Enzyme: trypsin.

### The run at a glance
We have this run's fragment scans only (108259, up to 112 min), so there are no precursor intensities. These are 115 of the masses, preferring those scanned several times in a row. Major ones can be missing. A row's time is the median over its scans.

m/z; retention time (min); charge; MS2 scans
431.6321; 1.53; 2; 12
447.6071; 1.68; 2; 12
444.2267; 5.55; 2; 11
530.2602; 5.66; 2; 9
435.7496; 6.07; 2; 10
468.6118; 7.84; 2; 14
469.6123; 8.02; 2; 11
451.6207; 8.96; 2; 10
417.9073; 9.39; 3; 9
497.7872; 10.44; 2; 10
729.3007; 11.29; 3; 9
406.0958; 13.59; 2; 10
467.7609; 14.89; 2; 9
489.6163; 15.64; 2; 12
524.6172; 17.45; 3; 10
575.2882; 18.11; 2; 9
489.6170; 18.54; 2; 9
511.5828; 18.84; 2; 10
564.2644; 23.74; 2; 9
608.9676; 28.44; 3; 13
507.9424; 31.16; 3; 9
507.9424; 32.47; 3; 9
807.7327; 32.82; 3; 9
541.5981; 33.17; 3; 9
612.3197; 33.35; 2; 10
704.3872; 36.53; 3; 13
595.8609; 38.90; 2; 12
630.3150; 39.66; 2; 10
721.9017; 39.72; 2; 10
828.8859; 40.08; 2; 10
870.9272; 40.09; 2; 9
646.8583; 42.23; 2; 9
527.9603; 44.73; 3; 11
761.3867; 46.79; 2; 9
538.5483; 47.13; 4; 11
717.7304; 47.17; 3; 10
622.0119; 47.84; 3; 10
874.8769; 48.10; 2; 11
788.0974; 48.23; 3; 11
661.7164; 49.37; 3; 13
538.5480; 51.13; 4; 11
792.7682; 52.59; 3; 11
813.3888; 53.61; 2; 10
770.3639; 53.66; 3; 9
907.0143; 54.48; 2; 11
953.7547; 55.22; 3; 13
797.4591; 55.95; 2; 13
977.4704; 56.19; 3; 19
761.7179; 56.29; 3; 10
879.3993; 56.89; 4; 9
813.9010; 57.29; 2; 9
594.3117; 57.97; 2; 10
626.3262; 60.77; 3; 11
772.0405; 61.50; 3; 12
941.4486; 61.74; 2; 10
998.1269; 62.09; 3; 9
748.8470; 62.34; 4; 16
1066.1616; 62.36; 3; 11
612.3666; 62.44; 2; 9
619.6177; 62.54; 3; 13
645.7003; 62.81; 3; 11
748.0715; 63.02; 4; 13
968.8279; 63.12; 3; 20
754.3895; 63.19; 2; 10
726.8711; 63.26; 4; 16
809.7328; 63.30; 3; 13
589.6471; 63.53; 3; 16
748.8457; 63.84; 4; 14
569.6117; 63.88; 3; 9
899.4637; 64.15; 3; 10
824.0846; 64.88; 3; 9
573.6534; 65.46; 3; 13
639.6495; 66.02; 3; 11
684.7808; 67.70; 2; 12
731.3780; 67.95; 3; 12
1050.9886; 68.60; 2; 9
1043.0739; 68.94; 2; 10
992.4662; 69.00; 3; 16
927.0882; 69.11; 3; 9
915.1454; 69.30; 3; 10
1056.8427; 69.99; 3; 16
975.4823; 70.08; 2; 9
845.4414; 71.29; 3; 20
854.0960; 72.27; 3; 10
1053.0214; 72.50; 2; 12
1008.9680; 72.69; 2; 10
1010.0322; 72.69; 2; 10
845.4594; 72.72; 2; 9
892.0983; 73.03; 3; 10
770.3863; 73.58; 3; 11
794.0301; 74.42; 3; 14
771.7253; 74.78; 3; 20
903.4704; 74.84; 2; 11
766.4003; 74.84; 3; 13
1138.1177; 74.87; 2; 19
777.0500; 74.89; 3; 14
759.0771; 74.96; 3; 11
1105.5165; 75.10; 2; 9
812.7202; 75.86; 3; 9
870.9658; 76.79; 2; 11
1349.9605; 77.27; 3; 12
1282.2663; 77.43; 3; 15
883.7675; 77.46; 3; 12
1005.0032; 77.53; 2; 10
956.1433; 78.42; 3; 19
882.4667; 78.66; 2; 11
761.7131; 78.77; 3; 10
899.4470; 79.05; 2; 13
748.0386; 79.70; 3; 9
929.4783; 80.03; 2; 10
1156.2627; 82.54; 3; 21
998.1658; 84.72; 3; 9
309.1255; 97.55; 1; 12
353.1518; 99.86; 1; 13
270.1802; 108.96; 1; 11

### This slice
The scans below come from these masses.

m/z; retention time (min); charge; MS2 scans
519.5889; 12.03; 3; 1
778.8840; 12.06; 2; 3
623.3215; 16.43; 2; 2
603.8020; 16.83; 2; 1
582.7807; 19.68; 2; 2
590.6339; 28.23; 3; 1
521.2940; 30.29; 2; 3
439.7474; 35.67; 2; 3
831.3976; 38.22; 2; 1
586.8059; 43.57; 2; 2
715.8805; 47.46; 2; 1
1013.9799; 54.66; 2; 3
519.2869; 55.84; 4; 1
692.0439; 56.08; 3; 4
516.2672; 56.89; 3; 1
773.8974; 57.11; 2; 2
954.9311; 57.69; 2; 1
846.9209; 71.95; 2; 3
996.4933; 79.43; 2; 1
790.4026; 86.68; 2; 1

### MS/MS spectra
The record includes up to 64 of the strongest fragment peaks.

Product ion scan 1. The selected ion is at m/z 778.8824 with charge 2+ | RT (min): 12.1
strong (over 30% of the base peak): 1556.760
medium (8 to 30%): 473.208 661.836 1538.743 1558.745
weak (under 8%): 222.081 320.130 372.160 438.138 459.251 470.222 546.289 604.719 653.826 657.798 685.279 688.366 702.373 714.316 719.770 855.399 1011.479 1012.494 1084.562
Call: YAHTPVADGVSPSAGK [90%]
Identified fragments:
1556.760	precursor
661.836	y14(2+)
473.208	b4
372.160	b3
1084.562	y12
459.251	y5
546.289	y6
702.373	y8
855.399	b8
688.366	y15-H2O(2+)
1011.479	b10

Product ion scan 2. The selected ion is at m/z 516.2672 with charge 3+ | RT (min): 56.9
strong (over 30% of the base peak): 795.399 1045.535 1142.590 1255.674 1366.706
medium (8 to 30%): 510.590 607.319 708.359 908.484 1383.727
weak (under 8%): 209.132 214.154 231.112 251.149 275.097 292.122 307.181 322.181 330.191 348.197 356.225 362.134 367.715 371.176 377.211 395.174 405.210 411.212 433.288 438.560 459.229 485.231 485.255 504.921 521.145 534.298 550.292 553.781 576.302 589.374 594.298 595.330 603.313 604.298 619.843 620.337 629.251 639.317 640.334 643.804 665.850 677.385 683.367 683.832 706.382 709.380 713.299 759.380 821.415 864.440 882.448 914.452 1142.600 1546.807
Call: YQIPHISTGDIFR [99%]
Identified fragments:
1255.674	y11
795.399	y7
1366.706	y12-NH3
1045.535	y9
1383.727	y12
908.484	y8
708.359	y6
607.319	y5
510.590	precursor-NH3(3+)
292.122	b2
639.317	b5
275.097	b2-NH3
821.415	b7-H2O
1142.600	y10
411.212	b7-H2O(2+)
683.367	y12-H2O(2+)
377.211	a3
550.292	y4
604.298	b11-H2O(2+)
322.181	y2
405.210	b3
251.149	int(HI)
485.231	b4-NH3

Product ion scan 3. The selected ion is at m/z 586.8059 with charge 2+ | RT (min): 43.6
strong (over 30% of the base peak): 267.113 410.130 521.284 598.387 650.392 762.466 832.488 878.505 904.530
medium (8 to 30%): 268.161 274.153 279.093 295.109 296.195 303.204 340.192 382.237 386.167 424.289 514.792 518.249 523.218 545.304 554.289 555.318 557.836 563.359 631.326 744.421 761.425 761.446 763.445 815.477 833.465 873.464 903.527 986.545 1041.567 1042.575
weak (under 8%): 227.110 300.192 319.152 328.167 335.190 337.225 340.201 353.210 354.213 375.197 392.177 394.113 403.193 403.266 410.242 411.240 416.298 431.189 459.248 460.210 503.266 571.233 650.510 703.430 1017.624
Call: MYDISFLKR [99%]
Identified fragments:
878.505	y7
650.392	y5
267.113	a2
521.284	y8(2+)
410.130	b3
563.359	y4
1041.567	y8
295.109	b2
382.237	y6(2+)
523.218	b4
392.177	int(YDI)
416.298	y3
Further peaks fit a co-eluting peptide: GPLAAYPVVGVK, charge 2, m/z 585.84; its peaks: b3 268.161, y6 598.387, y7 761.446, y8 832.488, y9 903.527

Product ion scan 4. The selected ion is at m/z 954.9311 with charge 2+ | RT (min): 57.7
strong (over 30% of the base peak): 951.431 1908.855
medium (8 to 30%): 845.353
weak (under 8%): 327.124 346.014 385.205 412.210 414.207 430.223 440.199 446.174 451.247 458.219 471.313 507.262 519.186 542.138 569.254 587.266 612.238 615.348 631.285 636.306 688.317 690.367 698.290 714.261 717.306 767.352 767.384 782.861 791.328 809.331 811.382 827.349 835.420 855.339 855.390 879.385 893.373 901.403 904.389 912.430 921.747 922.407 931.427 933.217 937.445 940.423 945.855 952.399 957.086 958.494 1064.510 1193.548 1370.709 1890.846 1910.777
Call: EGTGIEEEIPSMEGQFR [99%]
Identified fragments:
1908.855	precursor
951.431	y8
845.353	b8
569.254	b6-H2O
940.423	b9-H2O
327.124	b4-H2O
587.266	b6
827.349	b8-H2O
698.290	b7-H2O
811.382	y14(2+)
458.219	b5
507.262	y4
717.306	y12-H2O(2+)
636.306	y5
1064.510	y9
1193.548	y10
767.352	y6
782.861	y13(2+)

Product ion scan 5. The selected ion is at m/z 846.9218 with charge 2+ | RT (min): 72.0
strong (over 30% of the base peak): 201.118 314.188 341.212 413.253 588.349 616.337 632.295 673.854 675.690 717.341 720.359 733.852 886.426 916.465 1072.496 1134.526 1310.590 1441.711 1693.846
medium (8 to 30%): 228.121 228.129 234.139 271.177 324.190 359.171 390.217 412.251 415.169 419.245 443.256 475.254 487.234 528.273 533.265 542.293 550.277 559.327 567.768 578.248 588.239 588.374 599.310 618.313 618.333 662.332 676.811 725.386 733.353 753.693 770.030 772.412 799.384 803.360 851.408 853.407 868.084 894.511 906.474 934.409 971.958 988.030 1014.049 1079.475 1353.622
Call: NIIAFGPEMPGIDYR [99%]
Identified fragments:
616.337	b6
632.295	y11-H2O(2+)
720.359	y6
341.212	b3
1134.526	y10
542.293	b5-NH3
599.310	b6-NH3
851.408	y7
567.768	y10(2+)
324.190	b3-NH3
228.129	b2
733.353	y13(2+)
412.251	b4
559.327	b5
676.811	y12(2+)

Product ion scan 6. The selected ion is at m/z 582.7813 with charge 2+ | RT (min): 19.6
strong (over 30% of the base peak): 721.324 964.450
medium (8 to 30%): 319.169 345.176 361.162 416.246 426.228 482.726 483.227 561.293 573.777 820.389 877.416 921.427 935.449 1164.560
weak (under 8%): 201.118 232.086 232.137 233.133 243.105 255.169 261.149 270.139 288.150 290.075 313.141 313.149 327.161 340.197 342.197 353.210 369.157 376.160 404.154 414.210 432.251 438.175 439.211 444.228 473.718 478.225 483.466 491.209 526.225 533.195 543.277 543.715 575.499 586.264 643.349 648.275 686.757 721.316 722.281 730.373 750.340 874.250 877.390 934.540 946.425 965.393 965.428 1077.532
Call: SLSGVC(cam)EISGR [99%]
Identified fragments:
721.324	y6
964.450	y9
877.416	y8
1164.560	precursor
561.293	y5
345.176	b4
319.169	y3
820.389	y7
573.777	precursor-H2O(2+)
361.162	y6(2+)
482.726	y9(2+)
426.228	b5-H2O
327.161	b4-H2O
288.150	b3
432.251	y4
1077.532	y10
473.718	y9-H2O(2+)
543.277	y5-H2O
404.154	int(SGVC(cam))
270.139	b3-H2O
586.264	b6-H2O
946.425	y9-H2O
439.211	y8(2+)
232.137	y2
201.118	b2

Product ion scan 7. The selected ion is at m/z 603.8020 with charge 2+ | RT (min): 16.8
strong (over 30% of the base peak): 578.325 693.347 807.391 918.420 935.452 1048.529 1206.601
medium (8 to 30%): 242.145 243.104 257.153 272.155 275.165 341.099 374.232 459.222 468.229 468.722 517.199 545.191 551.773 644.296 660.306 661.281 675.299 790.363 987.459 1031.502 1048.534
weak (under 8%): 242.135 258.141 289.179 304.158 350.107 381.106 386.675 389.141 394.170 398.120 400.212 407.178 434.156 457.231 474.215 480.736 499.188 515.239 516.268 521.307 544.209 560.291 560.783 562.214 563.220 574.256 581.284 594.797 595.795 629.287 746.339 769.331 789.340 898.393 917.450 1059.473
Call: SALQNDGFVQK [99%]
Identified fragments:
807.391	y7
935.452	y8
918.420	y8-NH3
1206.601	precursor
693.347	y6
578.325	y5
1031.502	y9-NH3
374.232	y3
1048.534	y9
275.165	y2
790.363	y7-NH3
551.773	y10-NH3(2+)
459.222	y8-H2O(2+)
468.229	y8(2+)
272.155	b3
629.287	b6
400.212	b4
917.450	y8-H2O
258.141	y2-NH3
594.797	precursor-H2O(2+)
521.307	y4
516.268	y9-NH3(2+)
560.291	y10(2+)

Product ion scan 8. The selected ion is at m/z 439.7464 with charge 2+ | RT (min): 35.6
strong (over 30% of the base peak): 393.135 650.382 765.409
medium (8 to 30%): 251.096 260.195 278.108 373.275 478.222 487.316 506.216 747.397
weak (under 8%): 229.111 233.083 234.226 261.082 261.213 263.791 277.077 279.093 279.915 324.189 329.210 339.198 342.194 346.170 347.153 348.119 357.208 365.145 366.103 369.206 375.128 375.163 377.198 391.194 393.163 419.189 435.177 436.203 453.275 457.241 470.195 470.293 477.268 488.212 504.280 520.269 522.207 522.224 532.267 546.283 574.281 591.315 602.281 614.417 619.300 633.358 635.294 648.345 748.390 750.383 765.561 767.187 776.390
Call: no peptide assigned

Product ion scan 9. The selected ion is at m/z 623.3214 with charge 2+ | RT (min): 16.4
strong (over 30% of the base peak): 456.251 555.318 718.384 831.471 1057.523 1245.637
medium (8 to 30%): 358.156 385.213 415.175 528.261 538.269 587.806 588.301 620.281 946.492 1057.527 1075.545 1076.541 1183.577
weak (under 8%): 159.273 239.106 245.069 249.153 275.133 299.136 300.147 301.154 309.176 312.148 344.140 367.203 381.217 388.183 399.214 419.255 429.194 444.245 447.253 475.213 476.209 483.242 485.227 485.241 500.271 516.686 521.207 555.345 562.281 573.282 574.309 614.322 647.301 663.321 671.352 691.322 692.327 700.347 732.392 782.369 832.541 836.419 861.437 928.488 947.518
Call: AVEDLYVAHTK [99%]
Identified fragments:
718.384	y6
1245.637	precursor
555.318	y5
456.251	y4
831.471	y7
946.492	y8
358.156	int(EDL)
385.213	y3
415.175	b4
1075.545	y9
538.269	y9(2+)
1057.527	y9-H2O
528.261	b5
587.806	y10(2+)
344.140	int(VED)
614.322	precursor-H2O(2+)
300.147	b3
928.488	y8-H2O
367.203	y3-H2O
861.437	b8
691.322	b6
447.253	int(LYVA)

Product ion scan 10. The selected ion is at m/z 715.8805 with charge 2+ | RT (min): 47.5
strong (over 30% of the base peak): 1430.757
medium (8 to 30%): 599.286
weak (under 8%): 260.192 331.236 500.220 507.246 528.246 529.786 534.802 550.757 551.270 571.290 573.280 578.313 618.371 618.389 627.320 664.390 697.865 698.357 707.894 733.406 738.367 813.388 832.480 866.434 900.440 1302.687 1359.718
Call: AGFSHVVDSLSAIK [99%]
Identified fragments:
1430.757	precursor
599.286	b6
578.313	y11(2+)
1302.687	y12
500.220	b5
1359.718	y13
832.480	y8
733.406	y7
534.802	y10(2+)
698.357	b7
813.388	b8
331.236	y3
618.389	y6
260.192	y2
507.246	b10(2+)

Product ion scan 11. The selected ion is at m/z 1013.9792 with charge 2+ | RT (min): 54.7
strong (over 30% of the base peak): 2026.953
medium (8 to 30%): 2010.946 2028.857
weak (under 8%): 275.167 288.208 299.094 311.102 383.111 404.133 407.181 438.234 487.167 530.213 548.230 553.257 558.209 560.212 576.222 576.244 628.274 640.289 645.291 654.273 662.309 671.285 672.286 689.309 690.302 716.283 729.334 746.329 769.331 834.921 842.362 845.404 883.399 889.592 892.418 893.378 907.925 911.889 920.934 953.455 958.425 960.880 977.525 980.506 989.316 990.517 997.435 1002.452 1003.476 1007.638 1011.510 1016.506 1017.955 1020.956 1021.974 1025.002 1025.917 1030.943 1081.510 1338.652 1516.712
Call: SNDSTALGVTQAIESDYAGK [99%]
Identified fragments:
2026.953	precursor
558.209	b6-H2O
672.286	b7-NH3
953.455	y9
689.309	b7
553.257	y5
845.404	b9
640.289	y6
275.167	y3
746.329	b8
404.133	b4
1081.510	y10
671.285	b7-H2O
576.222	b6
438.234	y4
299.094	b3-H2O
1338.652	y13
487.167	b5-H2O
769.331	y7
548.230	a6

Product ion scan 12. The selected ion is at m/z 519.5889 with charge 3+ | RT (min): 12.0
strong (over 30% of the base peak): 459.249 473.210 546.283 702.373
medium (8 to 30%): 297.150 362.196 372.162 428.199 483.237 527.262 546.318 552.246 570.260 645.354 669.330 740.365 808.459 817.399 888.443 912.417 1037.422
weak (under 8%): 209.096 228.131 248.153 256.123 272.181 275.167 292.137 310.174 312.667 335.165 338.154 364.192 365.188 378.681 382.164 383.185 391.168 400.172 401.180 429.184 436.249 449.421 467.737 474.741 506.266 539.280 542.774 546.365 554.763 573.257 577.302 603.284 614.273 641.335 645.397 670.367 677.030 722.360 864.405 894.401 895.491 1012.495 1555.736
The same neutral mass as scan 1, at another charge and at about the same time. Recurring here: scan 1's b3, b4, y5, y6 and y8.
Call: YAHTPVADGVSPSAGK [99%]
Identified fragments:
546.283	y6
459.249	y5
702.373	y8
473.210	b4
912.417	b9
669.330	b6
817.399	y9
362.196	y4
740.365	b7
645.354	y7
570.260	b5
552.246	b5-H2O
372.162	b3
888.443	y10
428.199	b8(2+)
722.360	b7-H2O
641.335	a6
542.774	y12(2+)
894.401	b9-H2O
335.165	b6(2+)
539.280	int(PVADGV)
275.167	y3

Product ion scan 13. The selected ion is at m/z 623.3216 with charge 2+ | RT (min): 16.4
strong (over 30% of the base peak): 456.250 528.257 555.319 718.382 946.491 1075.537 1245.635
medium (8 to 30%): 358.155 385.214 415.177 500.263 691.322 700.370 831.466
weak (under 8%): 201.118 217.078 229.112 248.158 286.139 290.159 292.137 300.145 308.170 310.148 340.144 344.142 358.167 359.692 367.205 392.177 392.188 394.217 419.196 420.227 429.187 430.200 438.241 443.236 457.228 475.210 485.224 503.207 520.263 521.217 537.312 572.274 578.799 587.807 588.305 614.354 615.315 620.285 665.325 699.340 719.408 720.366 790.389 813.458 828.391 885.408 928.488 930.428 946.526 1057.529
The same precursor as scan 9 and at about the same time. Shared peaks include scan 9's y3, y4, y5, y6, y7, y8, y9 and y10(2+).
Call: AVEDLYVAHTK [99%]
Identified fragments:
718.382	y6
1245.635	precursor
1075.537	y9
555.319	y5
456.250	y4
946.491	y8
528.257	b5
415.177	b4
385.214	y3
831.466	y7
691.322	b6
500.263	a5
358.155	int(EDL)
700.370	y6-H2O
521.217	int(EDLY)
367.205	y3-H2O
438.241	y4-H2O
790.389	b7
344.142	int(VED)
1057.529	y9-H2O
928.488	y8-H2O
248.158	y2
578.799	y10-H2O(2+)
340.144	int(EDL-H2O)
392.177	int(DLY)
292.137	int(AHT-H2O)
587.807	y10(2+)
308.170	int(VAH)
537.312	y5-H2O
310.148	int(AHT)
457.228	int(VEDL)
813.458	y7-H2O
359.692	y6(2+)

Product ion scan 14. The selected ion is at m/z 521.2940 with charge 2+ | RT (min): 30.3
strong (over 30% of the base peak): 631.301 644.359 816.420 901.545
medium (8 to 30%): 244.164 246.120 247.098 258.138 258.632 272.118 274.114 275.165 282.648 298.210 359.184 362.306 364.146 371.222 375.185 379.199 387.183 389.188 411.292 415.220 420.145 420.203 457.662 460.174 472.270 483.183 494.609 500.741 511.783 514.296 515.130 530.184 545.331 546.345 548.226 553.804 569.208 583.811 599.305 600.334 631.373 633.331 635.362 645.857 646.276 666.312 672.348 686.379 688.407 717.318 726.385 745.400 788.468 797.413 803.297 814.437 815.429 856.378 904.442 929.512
Call: ILALPNTDGK [45%]
Identified fragments:
631.301	y6
815.429	y8
298.210	b3
411.292	b4
797.413	y8-H2O
726.385	y7-H2O
420.203	y4

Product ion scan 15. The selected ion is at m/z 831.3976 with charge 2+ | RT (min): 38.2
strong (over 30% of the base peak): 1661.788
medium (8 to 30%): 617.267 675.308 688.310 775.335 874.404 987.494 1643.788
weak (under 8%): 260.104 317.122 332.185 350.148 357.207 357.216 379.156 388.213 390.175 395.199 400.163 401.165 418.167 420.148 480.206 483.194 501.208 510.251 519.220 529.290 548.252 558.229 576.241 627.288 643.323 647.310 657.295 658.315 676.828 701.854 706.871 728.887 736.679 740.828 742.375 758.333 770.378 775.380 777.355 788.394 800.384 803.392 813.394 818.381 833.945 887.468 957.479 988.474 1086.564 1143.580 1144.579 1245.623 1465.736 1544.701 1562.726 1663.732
Call: VC(cam)GTTGVIVSAHTSLC(cam) [99%]
Identified fragments:
1661.788	precursor
775.335	y7
874.404	y8
675.308	b7
688.310	y6
617.267	y5
987.494	y9
1465.736	b15-H2O
558.229	b6-H2O
576.241	b6
1562.726	y15
1544.701	y15-H2O
501.208	b5-H2O
788.394	b8
657.295	b7-H2O
418.167	b4
887.468	b9
742.375	b15(2+)
647.310	a7
260.104	b2
770.378	b8-H2O
1143.580	y11
317.122	b3
480.206	y4
519.220	b5
395.199	int(VSAH)
676.828	b14-H2O(2+)
701.854	y14(2+)
379.156	y3
400.163	b4-H2O
1086.564	y10

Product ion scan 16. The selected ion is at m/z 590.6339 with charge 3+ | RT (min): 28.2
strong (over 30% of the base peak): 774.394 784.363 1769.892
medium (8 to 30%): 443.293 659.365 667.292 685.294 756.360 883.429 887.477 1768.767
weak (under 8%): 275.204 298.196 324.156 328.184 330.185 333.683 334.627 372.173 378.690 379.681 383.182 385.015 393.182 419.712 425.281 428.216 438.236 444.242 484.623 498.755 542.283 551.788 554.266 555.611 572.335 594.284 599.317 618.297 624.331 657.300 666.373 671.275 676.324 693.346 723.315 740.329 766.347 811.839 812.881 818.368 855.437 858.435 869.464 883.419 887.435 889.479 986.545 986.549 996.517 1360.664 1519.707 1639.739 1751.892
Call: (pyro)-QGKIDC(cam)VVIDSEPAKK [99%]
Identified fragments:
1769.892	precursor
774.394	y7
784.363	b7
883.429	b8
685.294	b6
887.477	y8
443.293	y4
659.365	y6
667.292	b6-H2O
1360.664	y12
986.549	y9
572.335	y5
330.185	y6(2+)
444.242	y8(2+)
996.517	b9
275.204	y2
766.347	b7-H2O
378.690	y7-H2O(2+)
657.300	a6
869.464	y8-H2O
425.281	y4-H2O
855.437	a8
328.184	int(VID)
498.755	b9(2+)

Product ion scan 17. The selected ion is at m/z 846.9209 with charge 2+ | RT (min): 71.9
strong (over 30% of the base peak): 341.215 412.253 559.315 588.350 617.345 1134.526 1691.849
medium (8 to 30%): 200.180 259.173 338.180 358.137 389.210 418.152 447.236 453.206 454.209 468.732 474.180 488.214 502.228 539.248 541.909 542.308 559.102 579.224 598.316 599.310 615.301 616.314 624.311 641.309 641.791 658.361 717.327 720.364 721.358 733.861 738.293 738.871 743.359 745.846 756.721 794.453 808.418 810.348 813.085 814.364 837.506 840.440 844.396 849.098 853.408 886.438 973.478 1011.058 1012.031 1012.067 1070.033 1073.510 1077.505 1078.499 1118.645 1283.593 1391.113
The same precursor as scan 5 and at about the same time. The peaks in common include scan 5's b3, b4, b5, y6 and y10.
Call: NIIAFGPEMPGIDYR [99%]
Identified fragments:
559.315	b5
412.253	b4
1134.526	y10
341.215	b3
973.478	b9
720.364	y6
453.206	y3
539.248	y9(2+)
599.310	b6-NH3
338.180	y2
1077.505	y9

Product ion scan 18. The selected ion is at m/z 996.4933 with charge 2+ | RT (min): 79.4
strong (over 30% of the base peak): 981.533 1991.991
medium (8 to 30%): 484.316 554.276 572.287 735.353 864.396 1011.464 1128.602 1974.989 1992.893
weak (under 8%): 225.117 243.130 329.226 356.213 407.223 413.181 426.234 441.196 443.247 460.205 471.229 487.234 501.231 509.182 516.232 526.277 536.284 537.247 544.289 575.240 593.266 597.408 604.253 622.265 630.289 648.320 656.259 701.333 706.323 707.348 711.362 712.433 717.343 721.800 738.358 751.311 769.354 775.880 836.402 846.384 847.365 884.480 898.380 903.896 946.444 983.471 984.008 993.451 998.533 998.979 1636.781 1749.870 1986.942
Call: unassigned

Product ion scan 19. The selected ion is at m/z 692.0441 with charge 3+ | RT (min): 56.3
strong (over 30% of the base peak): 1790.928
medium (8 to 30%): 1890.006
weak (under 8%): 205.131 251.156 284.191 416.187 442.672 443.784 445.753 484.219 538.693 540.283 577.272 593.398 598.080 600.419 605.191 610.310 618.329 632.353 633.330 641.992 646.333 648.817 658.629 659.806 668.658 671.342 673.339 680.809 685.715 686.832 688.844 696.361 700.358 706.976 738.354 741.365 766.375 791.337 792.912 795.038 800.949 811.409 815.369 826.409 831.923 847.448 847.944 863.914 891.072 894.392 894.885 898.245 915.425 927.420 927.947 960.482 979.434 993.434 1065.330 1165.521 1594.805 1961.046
Call: LAVPVINDRPDYKFELGK [90%]
Identified fragments:
1790.928	y15
1890.006	y16
1594.805	y13
1961.046	y17
741.365	y12(2+)
540.283	y9-NH3(2+)
593.398	b6
618.329	y10-NH3(2+)
284.191	b3
847.448	y14(2+)

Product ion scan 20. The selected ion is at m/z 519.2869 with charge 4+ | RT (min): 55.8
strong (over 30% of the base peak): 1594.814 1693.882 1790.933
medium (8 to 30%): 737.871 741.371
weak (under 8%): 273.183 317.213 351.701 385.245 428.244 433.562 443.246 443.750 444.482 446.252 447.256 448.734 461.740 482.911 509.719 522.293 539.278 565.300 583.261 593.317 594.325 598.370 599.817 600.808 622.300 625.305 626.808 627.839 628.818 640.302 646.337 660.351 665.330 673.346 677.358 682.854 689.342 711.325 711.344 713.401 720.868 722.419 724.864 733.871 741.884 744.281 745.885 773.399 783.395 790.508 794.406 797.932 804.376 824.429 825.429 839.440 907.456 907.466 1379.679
Same neutral mass as scan 19, at another charge and at about the same time. Shared peaks include scan 19's y12(2+), y13 and y15.
Call: LAVPVINDRPDYKFELGK [90%]
Identified fragments:
1790.933	y15
1594.814	y13
1693.882	y14
741.371	y12(2+)
428.244	y4-H2O
539.278	int(PVIND)
317.213	y3
565.300	y14(3+)
677.358	b12(2+)

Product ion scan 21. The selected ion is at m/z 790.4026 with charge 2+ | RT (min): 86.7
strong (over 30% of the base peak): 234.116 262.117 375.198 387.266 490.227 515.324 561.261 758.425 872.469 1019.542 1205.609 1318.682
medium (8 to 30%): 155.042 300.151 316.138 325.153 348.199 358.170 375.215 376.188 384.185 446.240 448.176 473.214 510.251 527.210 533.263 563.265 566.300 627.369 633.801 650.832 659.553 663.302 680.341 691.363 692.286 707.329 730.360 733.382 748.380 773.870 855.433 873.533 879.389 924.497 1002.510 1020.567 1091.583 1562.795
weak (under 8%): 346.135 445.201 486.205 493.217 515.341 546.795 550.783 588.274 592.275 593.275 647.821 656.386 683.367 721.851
Call: NFLDAFNGWQLVR [99%]
Identified fragments:
872.469	y7
758.425	y6
1318.682	y11
1019.542	y8
1205.609	y10
515.324	y4
490.227	b4
561.261	b5
375.198	b3
387.266	y3
262.117	b2
650.832	y11-H2O(2+)
358.170	b3-NH3
879.389	b8
733.382	y12(2+)
300.151	int(LDA)
855.433	y7-NH3
1002.510	y8-NH3
486.205	int(NGWQ)

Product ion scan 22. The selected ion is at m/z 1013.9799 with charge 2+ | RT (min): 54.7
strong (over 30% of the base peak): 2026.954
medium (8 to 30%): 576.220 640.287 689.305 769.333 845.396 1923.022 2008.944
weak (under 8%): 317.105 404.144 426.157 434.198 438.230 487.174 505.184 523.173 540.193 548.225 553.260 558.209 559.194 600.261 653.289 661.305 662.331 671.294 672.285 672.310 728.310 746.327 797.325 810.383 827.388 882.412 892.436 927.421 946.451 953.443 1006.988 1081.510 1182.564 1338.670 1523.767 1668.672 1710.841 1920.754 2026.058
Same precursor as scan 11 and at about the same time. Shared peaks include scan 11's b9, y4, y5, y6, y7, y9, y10 and y13.
Call: SNDSTALGVTQAIESDYAGK [99%]
Identified fragments:
2026.954	precursor
689.305	b7
769.333	y7
576.220	b6
845.396	b9
640.287	y6
746.327	b8
558.209	b6-H2O
1182.564	y11
672.285	b7-NH3
487.174	b5-H2O
728.310	b8-H2O
882.412	y8
1081.510	y10
1338.670	y13
946.451	b10
661.305	y13-NH3(2+)
559.194	b6-NH3
438.230	y4
671.294	b7-H2O
827.388	b9-H2O
505.184	b5
953.443	y9
1710.841	y17
553.260	y5
548.225	a6
404.144	b4
317.105	b3

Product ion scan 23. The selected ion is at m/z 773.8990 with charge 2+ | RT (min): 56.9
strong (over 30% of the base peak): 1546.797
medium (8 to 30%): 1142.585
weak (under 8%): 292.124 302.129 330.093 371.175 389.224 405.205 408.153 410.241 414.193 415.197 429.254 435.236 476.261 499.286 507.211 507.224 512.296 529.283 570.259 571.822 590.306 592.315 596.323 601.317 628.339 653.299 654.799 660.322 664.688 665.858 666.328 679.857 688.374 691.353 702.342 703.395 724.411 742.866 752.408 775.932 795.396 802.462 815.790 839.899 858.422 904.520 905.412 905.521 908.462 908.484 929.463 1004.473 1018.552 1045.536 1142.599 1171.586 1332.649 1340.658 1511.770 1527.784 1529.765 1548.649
Same neutral mass as scan 2, in a different charge state and at about the same time. Recurring here: scan 2's b2, y7, y8, y9 and y10.
Call: YQIPHISTGDIFR [90%]
Identified fragments:
1546.797	precursor
292.124	b2
795.396	y7
1142.599	y10
752.408	b6
908.484	y8
628.339	y11(2+)
1045.536	y9
691.353	y6-NH3
724.411	a6

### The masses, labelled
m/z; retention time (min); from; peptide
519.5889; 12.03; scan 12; YAHTPVADGVSPSAGK
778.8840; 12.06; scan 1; YAHTPVADGVSPSAGK
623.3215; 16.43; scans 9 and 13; AVEDLYVAHTK
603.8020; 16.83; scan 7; SALQNDGFVQK
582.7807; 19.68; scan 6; SLSGVC(cam)EISGR
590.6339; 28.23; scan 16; (pyro)-QGKIDC(cam)VVIDSEPAKK
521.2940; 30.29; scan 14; ILALPNTDGK (only a guess)
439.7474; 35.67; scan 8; unknown
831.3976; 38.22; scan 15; VC(cam)GTTGVIVSAHTSLC(cam)
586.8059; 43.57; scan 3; MYDISFLKR
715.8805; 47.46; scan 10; AGFSHVVDSLSAIK
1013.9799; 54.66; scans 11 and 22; SNDSTALGVTQAIESDYAGK
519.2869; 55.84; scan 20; LAVPVINDRPDYKFELGK
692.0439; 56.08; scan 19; LAVPVINDRPDYKFELGK
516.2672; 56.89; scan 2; YQIPHISTGDIFR
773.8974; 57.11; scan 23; YQIPHISTGDIFR
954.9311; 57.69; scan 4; EGTGIEEEIPSMEGQFR
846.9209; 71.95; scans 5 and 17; NIIAFGPEMPGIDYR
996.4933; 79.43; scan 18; unknown
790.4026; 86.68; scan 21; NFLDAFNGWQLVR